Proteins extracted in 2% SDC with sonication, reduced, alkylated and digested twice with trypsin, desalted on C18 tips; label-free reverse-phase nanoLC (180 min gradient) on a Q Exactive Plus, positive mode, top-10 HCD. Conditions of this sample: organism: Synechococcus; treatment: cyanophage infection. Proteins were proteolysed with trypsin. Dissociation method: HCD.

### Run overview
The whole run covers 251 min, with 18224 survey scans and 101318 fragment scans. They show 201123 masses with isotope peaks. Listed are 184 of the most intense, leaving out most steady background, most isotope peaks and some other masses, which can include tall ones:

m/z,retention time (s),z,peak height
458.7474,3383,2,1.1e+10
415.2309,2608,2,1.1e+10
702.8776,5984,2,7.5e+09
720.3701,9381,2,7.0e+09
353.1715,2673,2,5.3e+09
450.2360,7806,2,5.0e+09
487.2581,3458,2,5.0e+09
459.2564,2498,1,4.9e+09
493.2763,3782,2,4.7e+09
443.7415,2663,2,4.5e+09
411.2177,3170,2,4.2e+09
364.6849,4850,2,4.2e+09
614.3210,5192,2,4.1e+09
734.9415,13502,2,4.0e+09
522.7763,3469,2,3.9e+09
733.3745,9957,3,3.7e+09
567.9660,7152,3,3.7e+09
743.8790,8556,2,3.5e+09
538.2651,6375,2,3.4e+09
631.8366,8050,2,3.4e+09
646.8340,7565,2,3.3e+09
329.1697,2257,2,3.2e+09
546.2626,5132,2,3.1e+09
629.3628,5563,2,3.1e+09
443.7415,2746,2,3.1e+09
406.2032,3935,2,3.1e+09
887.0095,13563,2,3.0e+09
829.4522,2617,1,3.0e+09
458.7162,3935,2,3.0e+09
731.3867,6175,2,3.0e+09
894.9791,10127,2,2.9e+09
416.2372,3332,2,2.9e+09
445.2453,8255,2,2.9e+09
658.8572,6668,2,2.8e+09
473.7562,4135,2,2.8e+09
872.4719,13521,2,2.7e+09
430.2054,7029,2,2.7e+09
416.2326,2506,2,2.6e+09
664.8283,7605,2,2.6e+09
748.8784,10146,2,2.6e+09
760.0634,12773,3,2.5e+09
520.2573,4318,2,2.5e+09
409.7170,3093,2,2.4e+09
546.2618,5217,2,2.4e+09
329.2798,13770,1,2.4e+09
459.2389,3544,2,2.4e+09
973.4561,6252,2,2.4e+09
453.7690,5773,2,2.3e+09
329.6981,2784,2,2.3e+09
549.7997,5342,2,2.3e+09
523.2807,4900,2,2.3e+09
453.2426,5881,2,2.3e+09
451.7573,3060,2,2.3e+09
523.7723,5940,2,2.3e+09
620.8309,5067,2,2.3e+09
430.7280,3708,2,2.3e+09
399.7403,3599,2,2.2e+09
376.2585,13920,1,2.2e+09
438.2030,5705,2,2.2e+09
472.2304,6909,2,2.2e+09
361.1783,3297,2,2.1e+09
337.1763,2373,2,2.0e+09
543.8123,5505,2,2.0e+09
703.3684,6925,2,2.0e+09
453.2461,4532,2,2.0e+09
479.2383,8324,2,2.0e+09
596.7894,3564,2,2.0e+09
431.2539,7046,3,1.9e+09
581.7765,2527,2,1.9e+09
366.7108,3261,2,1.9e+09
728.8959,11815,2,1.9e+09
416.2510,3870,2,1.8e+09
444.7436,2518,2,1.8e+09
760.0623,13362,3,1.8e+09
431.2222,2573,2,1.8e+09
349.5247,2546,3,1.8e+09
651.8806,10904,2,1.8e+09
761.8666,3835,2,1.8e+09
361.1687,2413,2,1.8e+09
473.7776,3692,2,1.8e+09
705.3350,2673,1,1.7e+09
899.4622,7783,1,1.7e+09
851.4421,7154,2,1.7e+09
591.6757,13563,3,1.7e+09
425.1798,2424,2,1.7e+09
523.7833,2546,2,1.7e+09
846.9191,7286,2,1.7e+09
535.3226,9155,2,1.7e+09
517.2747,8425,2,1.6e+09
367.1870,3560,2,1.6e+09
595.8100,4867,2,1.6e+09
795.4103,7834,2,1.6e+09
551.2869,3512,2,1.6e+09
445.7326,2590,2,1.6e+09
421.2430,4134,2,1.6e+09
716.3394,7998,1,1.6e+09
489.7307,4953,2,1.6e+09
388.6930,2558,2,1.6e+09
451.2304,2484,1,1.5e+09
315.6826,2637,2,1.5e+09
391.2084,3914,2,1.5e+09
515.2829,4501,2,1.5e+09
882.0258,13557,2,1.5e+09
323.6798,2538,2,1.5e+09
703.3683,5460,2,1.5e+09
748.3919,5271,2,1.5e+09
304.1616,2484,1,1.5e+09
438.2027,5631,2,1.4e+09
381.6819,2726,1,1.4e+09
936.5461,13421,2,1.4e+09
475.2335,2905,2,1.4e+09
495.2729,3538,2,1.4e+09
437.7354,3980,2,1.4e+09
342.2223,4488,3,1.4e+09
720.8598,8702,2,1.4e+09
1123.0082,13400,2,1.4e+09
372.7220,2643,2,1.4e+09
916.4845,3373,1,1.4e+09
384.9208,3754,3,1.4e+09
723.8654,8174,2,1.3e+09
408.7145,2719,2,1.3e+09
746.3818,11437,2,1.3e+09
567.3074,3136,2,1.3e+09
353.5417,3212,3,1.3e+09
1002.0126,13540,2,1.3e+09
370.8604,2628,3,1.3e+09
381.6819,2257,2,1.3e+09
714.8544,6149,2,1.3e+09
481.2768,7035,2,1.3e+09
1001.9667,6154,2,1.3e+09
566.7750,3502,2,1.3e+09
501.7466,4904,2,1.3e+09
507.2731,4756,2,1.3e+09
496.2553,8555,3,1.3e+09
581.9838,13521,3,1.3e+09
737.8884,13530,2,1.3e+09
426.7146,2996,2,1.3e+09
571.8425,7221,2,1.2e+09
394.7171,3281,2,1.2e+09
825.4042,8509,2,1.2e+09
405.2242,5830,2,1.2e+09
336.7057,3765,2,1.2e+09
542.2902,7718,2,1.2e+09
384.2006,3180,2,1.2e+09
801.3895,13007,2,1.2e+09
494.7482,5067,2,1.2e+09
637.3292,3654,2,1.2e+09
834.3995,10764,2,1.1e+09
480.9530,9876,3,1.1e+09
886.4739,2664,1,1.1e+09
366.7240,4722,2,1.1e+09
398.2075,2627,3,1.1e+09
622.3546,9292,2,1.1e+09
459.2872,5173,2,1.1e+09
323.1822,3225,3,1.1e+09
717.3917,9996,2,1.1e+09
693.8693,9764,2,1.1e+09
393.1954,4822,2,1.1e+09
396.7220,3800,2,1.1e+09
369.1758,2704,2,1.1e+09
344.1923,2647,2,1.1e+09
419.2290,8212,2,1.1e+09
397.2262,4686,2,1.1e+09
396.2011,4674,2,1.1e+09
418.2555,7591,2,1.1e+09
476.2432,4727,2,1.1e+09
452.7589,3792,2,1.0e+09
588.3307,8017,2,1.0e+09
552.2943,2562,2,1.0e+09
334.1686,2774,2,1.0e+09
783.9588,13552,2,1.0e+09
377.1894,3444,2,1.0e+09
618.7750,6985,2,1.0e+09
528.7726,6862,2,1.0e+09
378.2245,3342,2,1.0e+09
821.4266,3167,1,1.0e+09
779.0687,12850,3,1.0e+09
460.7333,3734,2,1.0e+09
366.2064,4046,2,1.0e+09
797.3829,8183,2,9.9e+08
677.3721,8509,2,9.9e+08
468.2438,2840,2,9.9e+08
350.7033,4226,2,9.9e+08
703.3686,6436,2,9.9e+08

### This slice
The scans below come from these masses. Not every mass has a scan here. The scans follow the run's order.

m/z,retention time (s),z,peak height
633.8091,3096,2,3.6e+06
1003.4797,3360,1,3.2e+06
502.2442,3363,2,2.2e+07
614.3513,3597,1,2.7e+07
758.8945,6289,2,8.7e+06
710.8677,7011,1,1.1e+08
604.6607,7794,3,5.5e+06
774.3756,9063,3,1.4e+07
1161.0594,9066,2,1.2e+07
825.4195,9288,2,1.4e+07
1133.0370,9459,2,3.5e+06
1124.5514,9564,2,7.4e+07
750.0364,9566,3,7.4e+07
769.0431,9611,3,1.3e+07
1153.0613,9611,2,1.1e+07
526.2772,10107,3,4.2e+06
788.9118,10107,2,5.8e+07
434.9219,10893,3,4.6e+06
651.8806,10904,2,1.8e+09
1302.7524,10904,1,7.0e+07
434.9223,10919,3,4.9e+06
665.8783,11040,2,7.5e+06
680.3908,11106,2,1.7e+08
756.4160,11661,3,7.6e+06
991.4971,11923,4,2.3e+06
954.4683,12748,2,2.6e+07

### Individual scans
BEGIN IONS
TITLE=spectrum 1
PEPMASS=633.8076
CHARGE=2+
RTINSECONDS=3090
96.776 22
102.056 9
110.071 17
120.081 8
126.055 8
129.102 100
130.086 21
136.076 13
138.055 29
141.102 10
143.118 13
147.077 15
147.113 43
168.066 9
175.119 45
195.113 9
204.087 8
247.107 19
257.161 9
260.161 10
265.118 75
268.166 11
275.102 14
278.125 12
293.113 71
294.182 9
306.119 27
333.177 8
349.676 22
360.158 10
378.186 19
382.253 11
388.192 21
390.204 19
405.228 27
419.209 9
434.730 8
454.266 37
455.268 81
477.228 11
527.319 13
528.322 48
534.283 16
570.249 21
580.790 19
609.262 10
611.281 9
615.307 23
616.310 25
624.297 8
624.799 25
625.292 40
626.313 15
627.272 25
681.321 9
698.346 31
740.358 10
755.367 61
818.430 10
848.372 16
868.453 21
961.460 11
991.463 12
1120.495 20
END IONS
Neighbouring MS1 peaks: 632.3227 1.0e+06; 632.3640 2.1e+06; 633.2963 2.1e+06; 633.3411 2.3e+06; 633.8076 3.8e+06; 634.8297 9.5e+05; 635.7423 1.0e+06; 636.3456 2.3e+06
Explained peaks:
102.06: immonium E
120.08: immonium F
129.10: y1-H2O
130.09: y1-NH3
147.11: y1
333.18: y3
390.20: y4
477.23: y5
624.30: y6
624.80: parent-H2O²⁺
625.29: parent-NH3²⁺
681.32: y7
991.46: b10
1120.50: b11
Suggested sequence: RSVNEGFSGGEK
Estimated confidence: high

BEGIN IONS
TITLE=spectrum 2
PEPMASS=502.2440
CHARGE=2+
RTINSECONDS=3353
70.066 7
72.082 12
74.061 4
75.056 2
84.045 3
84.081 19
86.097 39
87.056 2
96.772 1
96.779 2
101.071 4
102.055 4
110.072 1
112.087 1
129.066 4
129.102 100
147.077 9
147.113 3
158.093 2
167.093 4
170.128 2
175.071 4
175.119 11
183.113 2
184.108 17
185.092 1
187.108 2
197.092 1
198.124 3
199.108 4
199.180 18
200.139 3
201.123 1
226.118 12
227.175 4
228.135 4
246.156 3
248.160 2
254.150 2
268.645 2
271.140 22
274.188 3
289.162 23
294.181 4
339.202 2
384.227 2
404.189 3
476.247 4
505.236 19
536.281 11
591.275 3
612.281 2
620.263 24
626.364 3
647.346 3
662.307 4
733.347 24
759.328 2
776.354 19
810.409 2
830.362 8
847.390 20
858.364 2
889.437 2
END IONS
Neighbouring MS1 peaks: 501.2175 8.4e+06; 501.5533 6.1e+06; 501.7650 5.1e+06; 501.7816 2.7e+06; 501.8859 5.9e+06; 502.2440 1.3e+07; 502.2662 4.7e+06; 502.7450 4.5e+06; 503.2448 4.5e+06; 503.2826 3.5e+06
Explained peaks:
72.08: immonium V
74.06: immonium T
86.10: immonium L/I
87.06: immonium N
112.09: immonium R-NH3
129.10: a1
158.09: y1-NH3
175.12: y1
200.14: internal NI-CO
228.14: internal NI
271.14: b2
289.16: y2
384.23: b3
404.19: y3
505.24: y4
620.26: y5
733.35: y6
830.36: y7-NH3
847.39: y7
Suggested sequence: [+57.0215]-VNIDTDNR
Estimated confidence: high

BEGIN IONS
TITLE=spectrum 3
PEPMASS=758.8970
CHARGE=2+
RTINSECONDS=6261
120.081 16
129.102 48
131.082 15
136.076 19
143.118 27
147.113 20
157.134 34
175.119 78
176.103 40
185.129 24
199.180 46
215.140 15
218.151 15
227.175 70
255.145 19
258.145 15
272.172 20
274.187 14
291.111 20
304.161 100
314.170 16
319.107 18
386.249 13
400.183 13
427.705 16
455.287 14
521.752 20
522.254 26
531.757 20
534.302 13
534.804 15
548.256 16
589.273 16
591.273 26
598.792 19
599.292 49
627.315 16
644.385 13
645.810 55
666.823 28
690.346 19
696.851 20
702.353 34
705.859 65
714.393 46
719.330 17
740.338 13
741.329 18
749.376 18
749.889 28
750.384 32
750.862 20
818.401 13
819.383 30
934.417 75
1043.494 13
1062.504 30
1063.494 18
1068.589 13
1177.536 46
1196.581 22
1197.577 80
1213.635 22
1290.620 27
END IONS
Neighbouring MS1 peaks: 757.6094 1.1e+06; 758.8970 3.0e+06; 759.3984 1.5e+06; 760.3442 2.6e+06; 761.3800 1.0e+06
Explained peaks: none
Suggested sequence: no confident match

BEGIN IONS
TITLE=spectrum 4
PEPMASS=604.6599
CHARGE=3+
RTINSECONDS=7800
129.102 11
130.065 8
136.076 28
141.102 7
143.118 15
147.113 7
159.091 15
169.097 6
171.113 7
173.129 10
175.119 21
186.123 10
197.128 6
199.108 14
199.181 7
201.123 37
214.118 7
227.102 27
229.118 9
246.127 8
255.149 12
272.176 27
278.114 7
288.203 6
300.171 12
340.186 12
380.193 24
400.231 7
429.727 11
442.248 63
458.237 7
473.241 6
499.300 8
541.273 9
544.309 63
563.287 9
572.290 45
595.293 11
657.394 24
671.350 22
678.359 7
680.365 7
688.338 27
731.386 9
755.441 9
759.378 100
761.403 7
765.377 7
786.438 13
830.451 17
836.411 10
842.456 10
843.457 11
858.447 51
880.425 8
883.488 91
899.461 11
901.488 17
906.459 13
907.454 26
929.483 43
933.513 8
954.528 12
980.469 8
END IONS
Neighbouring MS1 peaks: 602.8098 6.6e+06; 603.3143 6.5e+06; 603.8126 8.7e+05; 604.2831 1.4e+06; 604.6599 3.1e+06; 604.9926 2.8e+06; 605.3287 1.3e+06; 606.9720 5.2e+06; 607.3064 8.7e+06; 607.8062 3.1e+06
Explained peaks: none
Suggested sequence: no confident match

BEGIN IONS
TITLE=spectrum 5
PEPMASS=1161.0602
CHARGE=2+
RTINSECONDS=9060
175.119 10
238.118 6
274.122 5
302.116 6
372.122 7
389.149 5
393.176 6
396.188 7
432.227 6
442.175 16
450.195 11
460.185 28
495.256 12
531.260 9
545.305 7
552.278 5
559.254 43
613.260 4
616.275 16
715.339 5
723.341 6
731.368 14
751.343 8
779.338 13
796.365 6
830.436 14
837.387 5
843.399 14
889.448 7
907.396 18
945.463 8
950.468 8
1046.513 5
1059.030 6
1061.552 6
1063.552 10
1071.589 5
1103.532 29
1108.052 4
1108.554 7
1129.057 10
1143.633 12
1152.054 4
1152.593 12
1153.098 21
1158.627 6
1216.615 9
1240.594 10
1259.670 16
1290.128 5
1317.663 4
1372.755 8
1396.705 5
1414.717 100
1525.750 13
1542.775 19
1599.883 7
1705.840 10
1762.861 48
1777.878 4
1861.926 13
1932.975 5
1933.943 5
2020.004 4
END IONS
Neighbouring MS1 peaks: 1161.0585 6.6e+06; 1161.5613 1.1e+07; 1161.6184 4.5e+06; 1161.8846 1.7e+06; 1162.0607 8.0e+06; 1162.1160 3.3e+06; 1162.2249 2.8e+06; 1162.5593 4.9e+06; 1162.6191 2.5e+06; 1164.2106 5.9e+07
Explained peaks:
175.12: y1
238.12: b2-CH4SO
274.12: a2
302.12: b2
389.15: b3
396.19: b4-CH4SO
442.18: b4-H2O
460.19: b4
495.26: b5-CH4SO
531.26: a5
545.31: y4
552.28: b6-CH4SO
559.25: b5
616.28: b6
715.34: b7-CH4SO
731.37: y6
751.34: a7
779.34: b7
830.44: y7
843.40: b8-CH4SO
907.40: b8
945.46: y8
1046.51: y9
1059.03: y20²⁺
1103.53: y10
1129.06: parent-CH4SO²⁺
1152.05: parent-H2O²⁺
1216.62: y11
1317.66: y12
1396.71: y13-H2O
1414.72: y13
1525.75: y14-NH3
1542.78: y14
1705.84: y15
1762.86: y16
1861.93: y17
1932.98: y18
2020.00: y19
Suggested sequence: [+57.0215]-M[+15.9949]PSAVGYQPTLGTDVGELQER
Estimated confidence: high

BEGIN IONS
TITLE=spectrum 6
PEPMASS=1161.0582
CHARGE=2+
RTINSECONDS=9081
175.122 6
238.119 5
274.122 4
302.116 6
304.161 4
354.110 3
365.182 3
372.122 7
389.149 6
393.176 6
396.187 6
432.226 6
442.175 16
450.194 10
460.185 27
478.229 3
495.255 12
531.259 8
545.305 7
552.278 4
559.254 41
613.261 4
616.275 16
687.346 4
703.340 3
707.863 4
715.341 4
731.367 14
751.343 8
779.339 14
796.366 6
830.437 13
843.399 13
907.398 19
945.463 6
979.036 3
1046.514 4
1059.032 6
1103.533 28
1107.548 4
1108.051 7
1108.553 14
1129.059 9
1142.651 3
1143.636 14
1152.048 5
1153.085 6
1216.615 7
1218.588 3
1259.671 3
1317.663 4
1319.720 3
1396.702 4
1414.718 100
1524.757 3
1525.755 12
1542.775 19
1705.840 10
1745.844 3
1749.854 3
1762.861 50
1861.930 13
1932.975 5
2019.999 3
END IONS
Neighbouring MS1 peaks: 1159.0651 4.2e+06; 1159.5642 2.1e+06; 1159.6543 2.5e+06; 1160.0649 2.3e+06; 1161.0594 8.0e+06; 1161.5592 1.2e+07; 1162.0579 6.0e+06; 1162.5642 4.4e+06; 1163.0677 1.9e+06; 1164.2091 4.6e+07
The same precursor as scan 5 and at about the same time. The peaks in common include that scan's y13, y14, y15, y16, y17, y18, y19 and y20²⁺.
Explained peaks:
238.12: b2-CH4SO
274.12: a2
302.12: b2
304.16: y2
389.15: b3
396.19: b4-CH4SO
442.18: b4-H2O
460.19: b4
495.26: b5-CH4SO
531.26: a5
545.31: y4
552.28: b6-CH4SO
559.25: b5
616.28: b6
707.86: y13²⁺
715.34: b7-CH4SO
731.37: y6
751.34: a7
779.34: b7
830.44: y7
843.40: b8-CH4SO
907.40: b8
945.46: y8
1046.51: y9
1059.03: y20²⁺
1103.53: y10
1129.06: parent-CH4SO²⁺
1152.05: parent-H2O²⁺
1216.62: y11
1218.59: b11
1317.66: y12
1396.70: y13-H2O
1414.72: y13
1524.76: y14-H2O
1525.76: y14-NH3
1542.78: y14
1705.84: y15
1745.84: y16-NH3
1762.86: y16
1861.93: y17
1932.98: y18
2020.00: y19
Suggested sequence: [+57.0215]-M[+15.9949]PSAVGYQPTLGTDVGELQER
Estimated confidence: high

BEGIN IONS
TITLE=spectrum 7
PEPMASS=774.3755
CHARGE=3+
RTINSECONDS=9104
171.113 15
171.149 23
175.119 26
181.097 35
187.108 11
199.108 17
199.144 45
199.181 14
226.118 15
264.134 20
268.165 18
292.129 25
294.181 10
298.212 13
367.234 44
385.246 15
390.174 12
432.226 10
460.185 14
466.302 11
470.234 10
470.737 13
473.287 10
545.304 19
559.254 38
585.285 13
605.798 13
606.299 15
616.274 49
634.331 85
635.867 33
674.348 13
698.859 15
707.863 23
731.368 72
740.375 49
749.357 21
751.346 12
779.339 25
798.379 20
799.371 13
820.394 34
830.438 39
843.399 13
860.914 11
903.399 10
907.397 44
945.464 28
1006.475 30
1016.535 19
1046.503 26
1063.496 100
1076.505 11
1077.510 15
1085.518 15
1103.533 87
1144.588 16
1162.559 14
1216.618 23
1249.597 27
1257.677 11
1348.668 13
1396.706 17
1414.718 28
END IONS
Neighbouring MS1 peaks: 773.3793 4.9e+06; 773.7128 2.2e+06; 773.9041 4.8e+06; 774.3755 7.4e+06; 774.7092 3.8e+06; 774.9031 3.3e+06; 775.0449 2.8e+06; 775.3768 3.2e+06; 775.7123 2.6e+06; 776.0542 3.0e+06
The same neutral mass as scan 5, at another charge. Recurring here: scan 5's y4, y6, y7, y8, y9, y10, y11 and y13.
Explained peaks:
175.12: y1
460.19: b4
545.30: y4
559.25: b5
585.29: internal PTLGTD
616.27: b6
674.35: y5
698.86: y13-H2O²⁺
707.86: y13²⁺
731.37: y6
751.35: a7
779.34: b7
830.44: y7
843.40: b8-CH4SO
907.40: b8
945.46: y8
1046.50: y9
1085.52: y10-H2O
1103.53: y10
1216.62: y11
1396.71: y13-H2O
1414.72: y13
Suggested sequence: [+57.0215]-M[+15.9949]PSAVGYQPTLGTDVGELQER
Estimated confidence: moderate

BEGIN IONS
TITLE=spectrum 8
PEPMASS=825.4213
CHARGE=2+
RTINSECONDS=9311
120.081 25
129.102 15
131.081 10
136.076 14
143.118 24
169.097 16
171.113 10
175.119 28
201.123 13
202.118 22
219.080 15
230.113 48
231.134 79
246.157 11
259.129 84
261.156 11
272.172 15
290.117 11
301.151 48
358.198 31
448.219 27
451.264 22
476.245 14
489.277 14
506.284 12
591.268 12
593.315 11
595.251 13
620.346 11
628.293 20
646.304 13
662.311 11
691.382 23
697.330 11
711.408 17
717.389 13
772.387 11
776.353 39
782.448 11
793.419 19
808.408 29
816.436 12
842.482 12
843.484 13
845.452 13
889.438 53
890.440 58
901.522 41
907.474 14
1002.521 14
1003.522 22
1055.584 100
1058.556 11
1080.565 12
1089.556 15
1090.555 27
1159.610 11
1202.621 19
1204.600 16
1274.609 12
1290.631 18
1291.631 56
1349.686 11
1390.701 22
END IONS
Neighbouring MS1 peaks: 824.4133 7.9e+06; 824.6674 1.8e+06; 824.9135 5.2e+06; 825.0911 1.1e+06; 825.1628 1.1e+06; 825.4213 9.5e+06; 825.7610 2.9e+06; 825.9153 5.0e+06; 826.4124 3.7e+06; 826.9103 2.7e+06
Explained peaks:
120.08: immonium F
131.08: a1
175.12: y1
202.12: a2
230.11: b2
301.15: b3
448.22: b4
489.28: y4
595.25: b5
717.39: y6
793.42: parent-CH4SO²⁺
845.45: y7
1055.58: y9
1202.62: y10
1349.69: y11
Suggested sequence: [+57.0215]-TAAFM[+15.9949]PLQEVSINR
Estimated confidence: moderate

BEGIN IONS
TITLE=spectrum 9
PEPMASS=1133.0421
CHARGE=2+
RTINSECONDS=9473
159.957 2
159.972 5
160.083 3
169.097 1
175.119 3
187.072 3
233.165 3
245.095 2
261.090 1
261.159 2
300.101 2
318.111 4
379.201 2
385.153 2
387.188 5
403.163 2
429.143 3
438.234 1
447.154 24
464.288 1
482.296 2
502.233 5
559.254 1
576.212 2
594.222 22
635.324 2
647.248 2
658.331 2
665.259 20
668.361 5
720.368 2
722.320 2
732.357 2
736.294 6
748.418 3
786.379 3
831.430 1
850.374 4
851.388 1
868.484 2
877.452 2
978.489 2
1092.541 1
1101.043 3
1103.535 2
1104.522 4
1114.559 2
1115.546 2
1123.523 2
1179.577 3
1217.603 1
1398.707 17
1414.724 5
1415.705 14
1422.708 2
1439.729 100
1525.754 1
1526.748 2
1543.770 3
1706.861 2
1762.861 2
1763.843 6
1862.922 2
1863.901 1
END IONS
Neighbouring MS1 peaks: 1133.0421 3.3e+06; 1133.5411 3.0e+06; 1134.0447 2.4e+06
Explained peaks:
175.12: y1
245.10: b2
385.15: b4-H2O
403.16: b4
438.23: b5-CH4SO
502.23: b5
559.25: b6
722.32: b7
732.36: y6
786.38: b8-CH4SO
831.43: y7
850.37: b8
1101.04: parent-CH4SO²⁺
1104.52: y10
1217.60: y11
1415.71: y13
1525.75: y14-H2O
1526.75: y14-NH3
1543.77: y14
1763.84: y16
1862.92: y17
Suggested sequence: M[+15.9949]PSAVGYQPTLGTDVGELQ[+0.9840]ER
Estimated confidence: high

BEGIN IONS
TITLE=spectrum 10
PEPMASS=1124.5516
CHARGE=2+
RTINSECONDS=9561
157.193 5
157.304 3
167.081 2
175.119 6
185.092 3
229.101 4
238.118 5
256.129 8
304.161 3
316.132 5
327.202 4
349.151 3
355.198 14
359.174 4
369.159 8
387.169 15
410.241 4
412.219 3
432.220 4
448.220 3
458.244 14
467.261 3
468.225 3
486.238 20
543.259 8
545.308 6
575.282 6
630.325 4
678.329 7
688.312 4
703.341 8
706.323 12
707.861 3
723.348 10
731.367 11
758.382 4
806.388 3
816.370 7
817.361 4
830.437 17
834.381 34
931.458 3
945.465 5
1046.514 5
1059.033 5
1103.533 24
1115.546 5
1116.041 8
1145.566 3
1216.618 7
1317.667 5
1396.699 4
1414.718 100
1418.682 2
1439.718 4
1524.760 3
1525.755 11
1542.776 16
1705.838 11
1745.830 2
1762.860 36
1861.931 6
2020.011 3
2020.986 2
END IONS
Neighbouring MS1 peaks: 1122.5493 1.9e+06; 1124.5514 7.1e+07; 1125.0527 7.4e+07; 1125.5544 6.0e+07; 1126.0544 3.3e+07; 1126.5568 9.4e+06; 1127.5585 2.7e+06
Compared with scan 6, the neutral mass is about 73.01 Da lighter. Recurring here: scan 6's y13, y13²⁺, y14, y15, y16, y17, y19 and y20²⁺. Shifted by that mass: scan 6's b2 to 229.10, b3 to 316.13, b4 to 387.17, b5 to 486.24, b6 to 543.26.
Explained peaks:
167.08: internal PS-H2O
175.12: y1
185.09: internal PS
229.10: b2
238.12: internal PSA-H2O
256.13: internal PSA
304.16: y2
316.13: b3
349.15: internal GYQ
355.20: internal PSAV
359.17: a4
369.16: b4-H2O
387.17: b4
412.22: internal PSAVG
432.22: y3
448.22: internal VGYQ
458.24: a5
468.23: b5-H2O
486.24: b5
543.26: b6
545.31: y4
575.28: internal PSAVGY
678.33: a7
688.31: b7-H2O
706.32: b7
707.86: y13²⁺
731.37: y6
806.39: a8
816.37: b8-H2O
817.36: b8-NH3
830.44: y7
834.38: b8
945.47: y8
1046.51: y9
1059.03: y20²⁺
1103.53: y10
1115.55: parent-H2O²⁺
1116.04: parent-NH3²⁺
1145.57: b11
1216.62: y11
1317.67: y12
1396.70: y13-H2O
1414.72: y13
1524.76: y14-H2O
1525.76: y14-NH3
1542.78: y14
1705.84: y15
1745.83: y16-NH3
1762.86: y16
1861.93: y17
2020.01: y19
Suggested sequence: MPSAVGYQPTLGTDVGELQER
Estimated confidence: very high

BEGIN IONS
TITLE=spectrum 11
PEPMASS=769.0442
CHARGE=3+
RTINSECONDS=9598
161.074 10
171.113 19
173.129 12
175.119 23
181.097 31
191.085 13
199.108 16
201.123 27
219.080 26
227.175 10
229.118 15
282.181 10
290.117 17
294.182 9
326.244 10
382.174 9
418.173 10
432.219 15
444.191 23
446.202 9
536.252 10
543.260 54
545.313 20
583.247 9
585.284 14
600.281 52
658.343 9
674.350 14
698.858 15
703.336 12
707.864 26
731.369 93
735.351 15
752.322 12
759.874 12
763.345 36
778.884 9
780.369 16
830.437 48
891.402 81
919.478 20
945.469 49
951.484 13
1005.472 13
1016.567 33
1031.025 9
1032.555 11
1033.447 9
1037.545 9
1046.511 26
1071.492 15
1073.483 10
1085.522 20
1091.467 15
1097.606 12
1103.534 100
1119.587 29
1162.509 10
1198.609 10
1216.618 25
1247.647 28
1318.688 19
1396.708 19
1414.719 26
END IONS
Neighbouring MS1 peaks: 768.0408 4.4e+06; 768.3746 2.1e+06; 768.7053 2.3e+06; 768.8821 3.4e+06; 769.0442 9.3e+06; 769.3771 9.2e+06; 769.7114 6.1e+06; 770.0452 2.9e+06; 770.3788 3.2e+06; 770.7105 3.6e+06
Relative to scan 10, the neutral mass is about 57.02 Da heavier. Shared peaks include scan 10's y6, y7, y8, y9, y10, y11, y13 and y13²⁺. Shifted by that mass: that scan's b4 to 444.19, b5 to 543.26, b6 to 600.28, b7 to 763.35, b8 to 891.40.
Explained peaks:
161.07: a1
171.11: internal AV
175.12: y1
181.10: internal PT-H2O
199.11: internal PT
432.22: y3
444.19: b4
446.20: internal GYQP
543.26: b5
585.28: internal PTLGTD
600.28: b6
674.35: y5
698.86: y13-H2O²⁺
707.86: y13²⁺
731.37: y6
735.35: a7
763.35: b7
830.44: y7
891.40: b8
945.47: y8
1046.51: y9
1071.49: b10-H2O
1085.52: y10-H2O
1103.53: y10
1198.61: y11-H2O
1216.62: y11
1396.71: y13-H2O
1414.72: y13
Suggested sequence: [+57.0215]-MPSAVGYQPTLGTDVGELQER
Estimated confidence: moderate
Close rivals: M[+57.0215]PSAVGYQPTLGTDVGELQER (very low)
The peaks do not settle the modification site.

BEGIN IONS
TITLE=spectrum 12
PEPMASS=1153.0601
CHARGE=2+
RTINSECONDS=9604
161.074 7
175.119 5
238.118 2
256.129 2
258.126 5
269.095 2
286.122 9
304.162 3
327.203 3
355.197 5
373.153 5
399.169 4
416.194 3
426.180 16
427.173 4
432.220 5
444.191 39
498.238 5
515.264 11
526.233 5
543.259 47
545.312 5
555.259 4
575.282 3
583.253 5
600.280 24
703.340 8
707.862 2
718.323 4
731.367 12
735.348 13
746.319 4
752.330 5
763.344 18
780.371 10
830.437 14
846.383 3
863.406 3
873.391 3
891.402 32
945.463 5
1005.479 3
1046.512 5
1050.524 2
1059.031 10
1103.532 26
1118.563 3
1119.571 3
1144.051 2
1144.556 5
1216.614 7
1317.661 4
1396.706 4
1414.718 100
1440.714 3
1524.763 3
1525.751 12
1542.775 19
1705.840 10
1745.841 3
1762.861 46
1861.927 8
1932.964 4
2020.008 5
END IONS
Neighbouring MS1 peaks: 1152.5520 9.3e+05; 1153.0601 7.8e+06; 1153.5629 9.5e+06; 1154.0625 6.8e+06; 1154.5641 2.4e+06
Relative to scan 10, the neutral mass is about 57.02 Da heavier. The peaks in common include that scan's y13, y13²⁺, y14, y15, y16, y17, y19 and y20²⁺. Shifted by that mass: that scan's b2 to 286.12, b3 to 373.15, b4 to 444.19, b5 to 543.26, b6 to 600.28.
Explained peaks:
161.07: a1
175.12: y1
238.12: internal PSA-H2O
256.13: internal PSA
258.13: a2
286.12: b2
304.16: y2
355.20: internal PSAV
373.15: b3
416.19: a4
426.18: b4-H2O
432.22: y3
444.19: b4
515.26: a5
543.26: b5
575.28: internal PSAVGY
600.28: b6
707.86: y13²⁺
731.37: y6
735.35: a7
763.34: b7
830.44: y7
863.41: a8
873.39: b8-H2O
891.40: b8
945.46: y8
1046.51: y9
1050.52: y20-NH3²⁺
1059.03: y20²⁺
1103.53: y10
1144.05: parent-H2O²⁺
1144.56: parent-NH3²⁺
1216.61: y11
1317.66: y12
1396.71: y13-H2O
1414.72: y13
1524.76: y14-H2O
1525.75: y14-NH3
1542.78: y14
1705.84: y15
1745.84: y16-NH3
1762.86: y16
1861.93: y17
1932.96: y18
2020.01: y19
Suggested sequence: [+57.0215]-MPSAVGYQPTLGTDVGELQER
Estimated confidence: moderate
Close rivals: M[+57.0215]PSAVGYQPTLGTDVGELQER (very low)
The peaks do not settle the modification site.

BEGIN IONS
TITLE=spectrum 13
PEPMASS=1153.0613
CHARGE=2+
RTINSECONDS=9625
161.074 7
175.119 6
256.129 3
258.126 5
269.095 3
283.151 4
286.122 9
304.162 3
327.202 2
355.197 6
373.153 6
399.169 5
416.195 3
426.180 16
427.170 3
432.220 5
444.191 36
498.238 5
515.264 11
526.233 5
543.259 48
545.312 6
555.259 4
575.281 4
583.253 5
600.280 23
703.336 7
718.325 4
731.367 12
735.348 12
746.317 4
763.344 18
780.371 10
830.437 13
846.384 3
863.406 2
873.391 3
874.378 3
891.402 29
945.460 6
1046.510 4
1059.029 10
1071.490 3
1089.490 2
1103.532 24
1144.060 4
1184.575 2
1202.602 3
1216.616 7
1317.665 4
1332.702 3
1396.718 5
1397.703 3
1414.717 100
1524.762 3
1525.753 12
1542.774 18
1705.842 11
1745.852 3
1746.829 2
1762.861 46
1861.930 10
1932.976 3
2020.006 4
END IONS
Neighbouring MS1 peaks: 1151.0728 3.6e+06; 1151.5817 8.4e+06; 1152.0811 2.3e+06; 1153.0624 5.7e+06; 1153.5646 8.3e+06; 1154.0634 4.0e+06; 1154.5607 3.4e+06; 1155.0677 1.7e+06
Compared with scan 10, this peptide measures about 57.02 Da heavier. Recurring here: scan 10's y12, y13, y14, y15, y16, y17, y19 and y20²⁺. Shifted by that mass: scan 10's b2 to 286.12, b3 to 373.15, b4 to 444.19, b5 to 543.26, b6 to 600.28.
Explained peaks:
161.07: a1
175.12: y1
256.13: internal PSA
258.13: a2
286.12: b2
304.16: y2
355.20: internal PSAV
373.15: b3
416.20: a4
426.18: b4-H2O
432.22: y3
444.19: b4
515.26: a5
543.26: b5
575.28: internal PSAVGY
600.28: b6
731.37: y6
735.35: a7
763.34: b7
830.44: y7
863.41: a8
873.39: b8-H2O
874.38: b8-NH3
891.40: b8
945.46: y8
1046.51: y9
1059.03: y20²⁺
1071.49: b10-H2O
1103.53: y10
1144.06: parent-H2O²⁺
1184.58: b11-H2O
1216.62: y11
1317.67: y12
1396.72: y13-H2O
1414.72: y13
1524.76: y14-H2O
1525.75: y14-NH3
1542.77: y14
1705.84: y15
1762.86: y16
1861.93: y17
1932.98: y18
2020.01: y19
Suggested sequence: M[+57.0215]PSAVGYQPTLGTDVGELQER
Estimated confidence: low
Close rivals: [+57.0215]-MPSAVGYQPTLGTDVGELQER (very low)
The peaks do not settle the modification site.

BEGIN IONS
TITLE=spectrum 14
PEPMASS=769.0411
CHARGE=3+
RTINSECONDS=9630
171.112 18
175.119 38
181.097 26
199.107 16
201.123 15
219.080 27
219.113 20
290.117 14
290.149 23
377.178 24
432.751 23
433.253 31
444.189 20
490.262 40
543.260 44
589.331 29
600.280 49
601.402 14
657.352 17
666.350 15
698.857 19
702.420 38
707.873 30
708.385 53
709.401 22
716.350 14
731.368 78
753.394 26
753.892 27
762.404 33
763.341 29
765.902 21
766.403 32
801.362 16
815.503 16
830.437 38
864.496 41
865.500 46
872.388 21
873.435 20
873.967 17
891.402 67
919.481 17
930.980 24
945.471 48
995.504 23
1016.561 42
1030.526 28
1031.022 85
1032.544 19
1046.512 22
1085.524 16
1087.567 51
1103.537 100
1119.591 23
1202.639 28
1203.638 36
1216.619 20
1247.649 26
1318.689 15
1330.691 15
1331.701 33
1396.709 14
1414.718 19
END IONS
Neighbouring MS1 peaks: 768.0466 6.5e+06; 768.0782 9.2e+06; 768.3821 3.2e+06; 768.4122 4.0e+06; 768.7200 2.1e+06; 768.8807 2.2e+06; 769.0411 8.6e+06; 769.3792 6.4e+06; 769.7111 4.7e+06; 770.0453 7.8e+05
Against scan 10, the neutral mass is about 57.01 Da heavier. Recurring here: that scan's y1, y6, y7, y8, y9, y10, y11 and y13. Moved by the same mass: scan 10's b4 to 444.19, b5 to 543.26, b6 to 600.28, b7 to 763.34, b8 to 891.40.
Explained peaks:
175.12: y1
444.19: b4
543.26: b5
600.28: b6
698.86: y13-H2O²⁺
731.37: y6
763.34: b7
830.44: y7
891.40: b8
945.47: y8
1046.51: y9
1085.52: y10-H2O
1103.54: y10
1216.62: y11
1396.71: y13-H2O
1414.72: y13
Suggested sequence: [+57.0215]-MPSAVGYQPTLGTDVGELQER
Estimated confidence: low
Close rivals: M[+57.0215]PSAVGYQPTLGTDVGELQER (very low)
The peaks do not settle the modification site.

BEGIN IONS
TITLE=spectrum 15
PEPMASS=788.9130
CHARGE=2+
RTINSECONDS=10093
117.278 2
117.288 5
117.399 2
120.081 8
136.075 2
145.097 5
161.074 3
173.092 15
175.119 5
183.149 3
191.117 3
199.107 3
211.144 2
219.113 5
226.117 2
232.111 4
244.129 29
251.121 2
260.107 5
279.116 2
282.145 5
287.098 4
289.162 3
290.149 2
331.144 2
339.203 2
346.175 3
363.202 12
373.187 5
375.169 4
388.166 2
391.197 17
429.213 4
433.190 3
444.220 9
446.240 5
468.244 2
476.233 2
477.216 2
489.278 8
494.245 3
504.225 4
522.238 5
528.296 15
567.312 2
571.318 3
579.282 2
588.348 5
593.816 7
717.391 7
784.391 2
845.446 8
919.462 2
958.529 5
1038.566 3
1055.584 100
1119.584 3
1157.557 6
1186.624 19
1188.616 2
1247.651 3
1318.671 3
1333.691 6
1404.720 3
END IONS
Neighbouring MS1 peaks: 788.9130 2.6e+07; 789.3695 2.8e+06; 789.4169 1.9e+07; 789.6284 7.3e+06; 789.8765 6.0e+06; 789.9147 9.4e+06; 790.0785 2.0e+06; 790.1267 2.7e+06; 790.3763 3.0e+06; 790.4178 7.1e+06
Explained peaks:
120.08: immonium F
145.10: a2
173.09: b2
175.12: y1
183.15: internal PL-CO
191.12: internal AF-CO
211.14: internal PL
219.11: internal AF
226.12: b3-H2O
244.13: b3
251.12: internal FM-CO
279.12: internal FM
289.16: y2
290.15: internal AAF
339.20: internal PLQ
363.20: a4
373.19: b4-H2O
391.20: b4
468.24: internal PLQE
489.28: y4
494.25: a5
504.23: b5-H2O
522.24: b5
528.30: y9²⁺
567.31: internal PLQEV
571.32: y5-NH3
588.35: y5
593.82: y10²⁺
717.39: y6
845.45: y7
958.53: y8
1038.57: y9-NH3
1055.58: y9
1157.56: b11-H2O
1186.62: y10
1333.69: y11
1404.72: y12
Suggested sequence: TAAFMPLQEVSINR
Estimated confidence: very high

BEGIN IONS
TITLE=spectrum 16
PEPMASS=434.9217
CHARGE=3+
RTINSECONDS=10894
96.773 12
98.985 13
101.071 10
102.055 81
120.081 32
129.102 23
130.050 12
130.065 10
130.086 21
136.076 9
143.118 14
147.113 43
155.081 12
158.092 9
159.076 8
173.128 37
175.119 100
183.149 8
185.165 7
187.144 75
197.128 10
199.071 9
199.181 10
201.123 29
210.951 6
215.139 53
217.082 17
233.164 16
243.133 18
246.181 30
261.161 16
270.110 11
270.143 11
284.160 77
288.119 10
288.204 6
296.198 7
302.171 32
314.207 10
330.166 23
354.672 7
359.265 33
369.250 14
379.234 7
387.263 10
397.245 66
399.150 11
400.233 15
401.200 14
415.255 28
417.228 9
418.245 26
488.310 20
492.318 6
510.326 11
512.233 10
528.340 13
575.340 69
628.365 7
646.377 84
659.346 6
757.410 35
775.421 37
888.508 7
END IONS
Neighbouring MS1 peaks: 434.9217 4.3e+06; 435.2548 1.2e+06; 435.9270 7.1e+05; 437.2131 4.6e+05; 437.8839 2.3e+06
Explained peaks:
102.06: immonium E
129.10: y1-H2O
130.09: y1-NH3
147.11: y1
159.08: internal AS
173.13: internal LS-CO
187.14: a2
197.13: b2-H2O
199.07: internal SE-H2O
201.12: internal LS
215.14: b2
217.08: internal SE
243.13: internal LE
246.18: y2
270.11: internal EAS-H2O
284.16: b3-H2O
288.12: internal EAS
296.20: internal LSL-H2O
302.17: b3
314.21: internal LSL
330.17: internal SEL
359.27: y3
387.26: a4
397.25: b4-H2O
401.20: internal LEAS
415.26: b4
488.31: y4
510.33: b5-H2O
528.34: b5
575.34: y5
628.37: y6-H2O
646.38: y6
757.41: y7-H2O
775.42: y7
888.51: y8
Suggested sequence: TLSLLEASELVK
Estimated confidence: very high

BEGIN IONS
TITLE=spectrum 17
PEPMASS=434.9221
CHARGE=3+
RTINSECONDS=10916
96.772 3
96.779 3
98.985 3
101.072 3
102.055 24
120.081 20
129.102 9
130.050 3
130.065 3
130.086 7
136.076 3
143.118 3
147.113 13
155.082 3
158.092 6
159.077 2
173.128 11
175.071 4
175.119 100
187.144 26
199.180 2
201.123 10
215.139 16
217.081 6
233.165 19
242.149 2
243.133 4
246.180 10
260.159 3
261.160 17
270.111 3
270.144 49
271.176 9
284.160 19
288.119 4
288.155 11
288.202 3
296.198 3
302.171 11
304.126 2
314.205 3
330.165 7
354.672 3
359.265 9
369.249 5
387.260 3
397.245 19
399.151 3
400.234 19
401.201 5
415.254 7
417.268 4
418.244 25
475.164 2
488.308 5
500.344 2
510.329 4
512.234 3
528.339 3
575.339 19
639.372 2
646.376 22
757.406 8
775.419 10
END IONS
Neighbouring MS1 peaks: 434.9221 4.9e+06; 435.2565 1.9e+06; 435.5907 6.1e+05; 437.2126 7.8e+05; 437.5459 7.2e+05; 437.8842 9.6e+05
Same precursor as scan 16 and at about the same time. The peaks in common include scan 16's b5, y1, y2, y3, y4, y5, y6 and y7.
Explained peaks:
102.06: immonium E
129.10: y1-H2O
130.09: y1-NH3
147.11: y1
187.14: a2
215.14: b2
246.18: y2
284.16: b3-H2O
288.12: internal EAS
296.20: internal LSL-H2O
302.17: b3
314.21: internal LSL
330.17: internal SEL
359.27: y3
387.26: a4
397.25: b4-H2O
401.20: internal LEAS
415.25: b4
488.31: y4
500.34: a5
510.33: b5-H2O
528.34: b5
575.34: y5
639.37: b6-H2O
646.38: y6
757.41: y7-H2O
775.42: y7
Suggested sequence: TLSLLEASELVK
Estimated confidence: very high

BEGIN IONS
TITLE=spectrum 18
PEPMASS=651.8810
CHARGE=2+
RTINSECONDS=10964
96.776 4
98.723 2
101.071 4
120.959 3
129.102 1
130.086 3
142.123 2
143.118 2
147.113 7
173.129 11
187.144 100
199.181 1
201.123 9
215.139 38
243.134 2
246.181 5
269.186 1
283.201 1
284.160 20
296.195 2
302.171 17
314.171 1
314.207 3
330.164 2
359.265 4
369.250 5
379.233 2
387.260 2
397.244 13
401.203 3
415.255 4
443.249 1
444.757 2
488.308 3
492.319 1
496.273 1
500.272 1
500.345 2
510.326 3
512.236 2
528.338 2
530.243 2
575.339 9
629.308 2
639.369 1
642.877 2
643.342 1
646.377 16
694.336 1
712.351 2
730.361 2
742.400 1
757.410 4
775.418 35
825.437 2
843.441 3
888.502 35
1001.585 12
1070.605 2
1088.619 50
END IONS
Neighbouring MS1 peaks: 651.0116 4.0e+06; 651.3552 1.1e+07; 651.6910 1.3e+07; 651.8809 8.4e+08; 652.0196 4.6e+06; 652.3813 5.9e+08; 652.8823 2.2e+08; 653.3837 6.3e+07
The same neutral mass as scan 17, in a different charge state. Recurring here: that scan's b5, y1, y2, y3, y4, y5, y6 and y7.
Explained peaks:
129.10: y1-H2O
130.09: y1-NH3
147.11: y1
173.13: internal LS-CO
187.14: a2
201.12: internal LS
215.14: b2
243.13: internal LE
246.18: y2
284.16: b3-H2O
296.20: internal LSL-H2O
302.17: b3
314.17: internal LEA
314.21: internal LSL
330.16: internal SEL
359.27: y3
387.26: a4
397.24: b4-H2O
401.20: internal LEAS
415.26: b4
443.25: internal SLLE
444.76: y8²⁺
488.31: y4
500.35: a5
510.33: b5-H2O
528.34: b5
575.34: y5
639.37: b6-H2O
642.88: parent-H2O²⁺
646.38: y6
757.41: y7-H2O
775.42: y7
888.50: y8
1001.59: y9
1070.61: y10-H2O
1088.62: y10
Suggested sequence: TLSLLEASELVK
Estimated confidence: very high

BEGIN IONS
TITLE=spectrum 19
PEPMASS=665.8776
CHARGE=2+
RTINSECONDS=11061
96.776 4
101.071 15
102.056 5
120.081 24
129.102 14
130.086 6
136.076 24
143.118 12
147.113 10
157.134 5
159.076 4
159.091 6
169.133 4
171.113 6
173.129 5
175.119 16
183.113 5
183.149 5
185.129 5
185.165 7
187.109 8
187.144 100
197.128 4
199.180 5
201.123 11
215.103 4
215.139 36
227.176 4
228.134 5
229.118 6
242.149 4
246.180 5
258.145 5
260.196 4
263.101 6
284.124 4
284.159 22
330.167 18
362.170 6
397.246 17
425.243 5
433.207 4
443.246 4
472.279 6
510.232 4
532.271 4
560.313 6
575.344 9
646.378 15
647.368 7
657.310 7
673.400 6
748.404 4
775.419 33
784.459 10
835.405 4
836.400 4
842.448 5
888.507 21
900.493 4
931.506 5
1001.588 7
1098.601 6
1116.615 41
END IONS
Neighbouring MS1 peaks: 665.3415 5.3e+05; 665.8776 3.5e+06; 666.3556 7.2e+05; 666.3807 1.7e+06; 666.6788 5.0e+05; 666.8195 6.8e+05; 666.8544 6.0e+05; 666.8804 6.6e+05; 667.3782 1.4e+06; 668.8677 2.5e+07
Relative to scan 18, this peptide measures about 27.99 Da heavier. Shared peaks include scan 18's b2, y1, y2, y5, y6, y7, y8 and y9. Moved by the same mass: scan 18's b3 to 330.17, b4 to 443.25, y10 to 1116.62.
Explained peaks:
102.06: immonium E
129.10: y1-H2O
130.09: y1-NH3
147.11: y1
159.08: internal AS
187.14: a2
197.13: b2-H2O
199.18: internal LL-CO
201.12: internal LS[+27.9949]-CO
215.14: b2
227.18: internal LL
229.12: internal LS[+27.9949]
246.18: y2
330.17: b3
425.24: b4-H2O
443.25: b4
575.34: y5
646.38: y6
775.42: y7
888.51: y8
1001.59: y9
1098.60: y10-H2O
1116.62: y10
Suggested sequence: TLS[+27.9949]LLEASELVK
Estimated confidence: high

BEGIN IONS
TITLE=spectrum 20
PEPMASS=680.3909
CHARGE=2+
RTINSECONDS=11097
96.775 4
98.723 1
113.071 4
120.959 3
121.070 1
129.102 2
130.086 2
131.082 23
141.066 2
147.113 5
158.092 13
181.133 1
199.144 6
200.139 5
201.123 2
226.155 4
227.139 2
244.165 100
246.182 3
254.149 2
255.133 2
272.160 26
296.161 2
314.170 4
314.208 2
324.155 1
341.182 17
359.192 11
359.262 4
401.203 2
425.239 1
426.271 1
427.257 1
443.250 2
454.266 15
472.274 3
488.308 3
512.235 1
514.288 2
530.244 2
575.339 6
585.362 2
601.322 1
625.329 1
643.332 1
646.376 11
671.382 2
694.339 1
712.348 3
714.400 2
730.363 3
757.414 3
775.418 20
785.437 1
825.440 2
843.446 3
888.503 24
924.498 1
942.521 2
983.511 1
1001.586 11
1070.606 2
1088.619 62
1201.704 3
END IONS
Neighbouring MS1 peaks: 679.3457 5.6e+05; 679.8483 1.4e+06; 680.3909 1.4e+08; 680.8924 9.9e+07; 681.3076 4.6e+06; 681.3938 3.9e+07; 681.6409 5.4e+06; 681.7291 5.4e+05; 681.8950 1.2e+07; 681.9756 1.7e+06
Compared with scan 18, the neutral mass is about 57.02 Da heavier. Shared peaks include that scan's y3, y4, y5, y6, y7, y8, y9 and y10. Moved by the same mass: that scan's b2 to 272.16, b3 to 359.19, b4 to 472.27, b5 to 585.36.
Explained peaks:
129.10: y1-H2O
130.09: y1-NH3
131.08: a1
147.11: y1
201.12: internal LS
244.17: a2
246.18: y2
254.15: b2-H2O
272.16: b2
296.16: internal LEA-H2O
314.17: internal LEA
314.21: internal LSL
341.18: b3-H2O
359.19: b3
359.26: y3
401.20: internal LEAS
427.26: internal LLEA
443.25: internal SLLE
454.27: b4-H2O
472.27: b4
488.31: y4
575.34: y5
585.36: b5
646.38: y6
671.38: parent-H2O²⁺
714.40: b6
757.41: y7-H2O
775.42: y7
785.44: b7
888.50: y8
983.51: b9-H2O
1001.59: y9
1070.61: y10-H2O
1088.62: y10
1201.70: y11
Suggested sequence: [+57.0215]-TLSLLEASELVK
Estimated confidence: low

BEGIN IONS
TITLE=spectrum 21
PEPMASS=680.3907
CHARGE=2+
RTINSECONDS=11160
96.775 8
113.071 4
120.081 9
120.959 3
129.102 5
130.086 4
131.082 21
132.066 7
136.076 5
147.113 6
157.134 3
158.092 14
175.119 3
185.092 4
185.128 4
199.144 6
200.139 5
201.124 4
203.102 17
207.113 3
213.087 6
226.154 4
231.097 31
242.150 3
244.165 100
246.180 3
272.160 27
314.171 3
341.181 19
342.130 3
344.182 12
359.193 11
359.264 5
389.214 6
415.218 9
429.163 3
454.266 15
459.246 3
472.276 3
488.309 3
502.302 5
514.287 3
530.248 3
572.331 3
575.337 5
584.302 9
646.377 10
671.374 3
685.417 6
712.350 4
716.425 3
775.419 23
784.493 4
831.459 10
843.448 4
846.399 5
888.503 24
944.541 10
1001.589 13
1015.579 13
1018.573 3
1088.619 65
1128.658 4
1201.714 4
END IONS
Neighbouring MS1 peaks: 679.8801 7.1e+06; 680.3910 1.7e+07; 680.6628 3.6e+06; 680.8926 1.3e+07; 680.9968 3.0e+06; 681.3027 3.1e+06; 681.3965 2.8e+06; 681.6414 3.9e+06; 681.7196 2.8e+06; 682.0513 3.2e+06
Relative to scan 18, the neutral mass is about 57.02 Da heavier. Shared peaks include scan 18's y3, y4, y5, y6, y7, y8, y9 and y10. Moved by the same mass: scan 18's b2 to 272.16, b3 to 359.19, b4 to 472.28.
Explained peaks:
129.10: y1-H2O
130.09: y1-NH3
131.08: a1
147.11: y1
201.12: internal LS
244.17: a2
246.18: y2
272.16: b2
314.17: internal LEA
341.18: b3-H2O
359.19: b3
359.26: y3
454.27: b4-H2O
472.28: b4
488.31: y4
575.34: y5
646.38: y6
775.42: y7
888.50: y8
1001.59: y9
1088.62: y10
1201.71: y11
Suggested sequence: [+57.0215]-TLSLLEASELVK
Estimated confidence: moderate

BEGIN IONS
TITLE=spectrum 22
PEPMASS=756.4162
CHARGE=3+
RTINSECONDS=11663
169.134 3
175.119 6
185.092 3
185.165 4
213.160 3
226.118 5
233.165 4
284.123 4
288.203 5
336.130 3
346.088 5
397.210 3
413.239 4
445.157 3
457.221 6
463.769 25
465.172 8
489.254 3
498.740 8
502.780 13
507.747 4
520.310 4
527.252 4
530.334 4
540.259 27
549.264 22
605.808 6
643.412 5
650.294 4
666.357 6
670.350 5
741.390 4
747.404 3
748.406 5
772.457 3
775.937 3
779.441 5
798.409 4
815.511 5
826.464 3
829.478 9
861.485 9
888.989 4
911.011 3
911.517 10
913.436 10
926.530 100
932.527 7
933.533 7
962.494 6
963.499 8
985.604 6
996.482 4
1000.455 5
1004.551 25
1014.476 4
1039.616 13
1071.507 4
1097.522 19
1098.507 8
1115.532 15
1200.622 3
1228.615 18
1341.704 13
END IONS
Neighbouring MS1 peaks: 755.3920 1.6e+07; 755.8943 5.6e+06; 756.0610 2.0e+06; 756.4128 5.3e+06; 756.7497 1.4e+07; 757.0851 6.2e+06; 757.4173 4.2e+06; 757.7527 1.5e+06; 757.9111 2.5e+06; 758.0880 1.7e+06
Explained peaks:
175.12: y1
284.12: internal PGE
288.20: y2
397.21: internal LPGE
413.24: internal GELI
457.22: b8²⁺
463.77: y8²⁺
498.74: b9-H2O²⁺
507.75: b9²⁺
520.31: y9²⁺
530.33: y4
549.26: b10-H2O²⁺
605.81: b11-H2O²⁺
643.41: y5
670.35: b5
741.39: b6
772.46: y6
798.41: b7
829.48: y7
913.44: b8
926.53: y8
996.48: b9-H2O
1014.48: b9
1039.62: y9
1097.52: b10-H2O
1098.51: b10-NH3
1115.53: b10
1200.62: a11
1228.62: b11
1341.70: b12
Suggested sequence: [+57.0215]-VRIEDAGDTTLLPGELIELR
Estimated confidence: low
Close rivals: VRIE[+57.0215]DAGDTTLLPGELIELR (very low); VRIED[+57.0215]AGDTTLLPGELIELR (very low)
The peaks do not settle the modification site.

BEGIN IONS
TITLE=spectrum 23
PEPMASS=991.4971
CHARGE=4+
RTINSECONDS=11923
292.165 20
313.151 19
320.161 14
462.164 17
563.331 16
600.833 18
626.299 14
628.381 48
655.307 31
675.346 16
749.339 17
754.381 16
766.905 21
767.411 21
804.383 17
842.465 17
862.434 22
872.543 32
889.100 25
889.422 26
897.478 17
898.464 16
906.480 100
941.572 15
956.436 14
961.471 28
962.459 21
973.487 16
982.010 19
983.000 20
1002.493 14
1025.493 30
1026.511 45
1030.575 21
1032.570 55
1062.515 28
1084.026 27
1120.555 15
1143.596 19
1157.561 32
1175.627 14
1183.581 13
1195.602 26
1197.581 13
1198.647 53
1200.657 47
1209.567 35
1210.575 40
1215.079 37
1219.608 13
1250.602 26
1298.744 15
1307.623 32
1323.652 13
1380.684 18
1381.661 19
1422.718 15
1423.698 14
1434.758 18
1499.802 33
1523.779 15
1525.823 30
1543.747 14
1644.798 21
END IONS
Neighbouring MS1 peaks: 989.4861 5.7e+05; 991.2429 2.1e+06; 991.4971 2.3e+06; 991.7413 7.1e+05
Explained peaks:
462.16: internal DQM[+15.9949]A
563.33: b5
600.83: b11²⁺
675.35: y6
766.91: b14²⁺
767.41: y14²⁺
804.38: y7
872.54: b8
1026.51: y19²⁺
1032.57: b9
1084.03: y20²⁺
1157.56: y21²⁺
1198.65: y11
1200.66: b11
1215.08: y22²⁺
1250.60: y23²⁺
1307.62: y24²⁺
1434.76: y13
Suggested sequence: AIQLHPLVC[+57.0215]PAFNADFDGDQM[+15.9949]AVHVPLAIEAQTEAR selected as M+2
Estimated confidence: low
Close rivals: AIQLHPLVC[+57.0215]PAFNADFDGDQM[+15.9949]AVHVPLALEAQTEAR selected as M+2 (very low)
Leucine and isoleucine cannot be told apart here.

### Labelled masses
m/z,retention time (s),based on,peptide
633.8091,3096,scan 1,RSVNEGFSGGEK
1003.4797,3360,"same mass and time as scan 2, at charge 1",[+57.0215]-VNIDTDNR
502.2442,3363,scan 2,[+57.0215]-VNIDTDNR
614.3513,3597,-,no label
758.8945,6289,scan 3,no label
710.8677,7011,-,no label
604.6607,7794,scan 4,no label
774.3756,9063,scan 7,[+57.0215]-M[+15.9949]PSAVGYQPTLGTDVGELQER (uncertain)
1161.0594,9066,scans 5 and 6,[+57.0215]-M[+15.9949]PSAVGYQPTLGTDVGELQER
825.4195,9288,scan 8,[+57.0215]-TAAFM[+15.9949]PLQEVSINR (uncertain)
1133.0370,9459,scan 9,M[+15.9949]PSAVGYQPTLGTDVGELQ[+0.9840]ER
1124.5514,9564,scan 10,MPSAVGYQPTLGTDVGELQER
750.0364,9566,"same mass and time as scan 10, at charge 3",MPSAVGYQPTLGTDVGELQER
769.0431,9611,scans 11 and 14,[+57.0215]-MPSAVGYQPTLGTDVGELQER (uncertain)
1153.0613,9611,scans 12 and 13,[+57.0215]-MPSAVGYQPTLGTDVGELQER (site uncertain)
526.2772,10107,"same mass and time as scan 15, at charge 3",TAAFMPLQEVSINR
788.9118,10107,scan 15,TAAFMPLQEVSINR
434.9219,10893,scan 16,TLSLLEASELVK
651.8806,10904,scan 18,TLSLLEASELVK
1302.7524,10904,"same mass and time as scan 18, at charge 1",TLSLLEASELVK
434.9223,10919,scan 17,TLSLLEASELVK
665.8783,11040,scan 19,TLS[+27.9949]LLEASELVK
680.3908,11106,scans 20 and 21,[+57.0215]-TLSLLEASELVK (uncertain)
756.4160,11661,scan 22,[+57.0215]-VRIEDAGDTTLLPGELIELR (only a guess)
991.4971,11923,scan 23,AIQLHPLVC[+57.0215]PAFNADFDGDQM[+15.9949]AVHVPLAIEAQTEAR selected as M+2 (I or L uncertain)
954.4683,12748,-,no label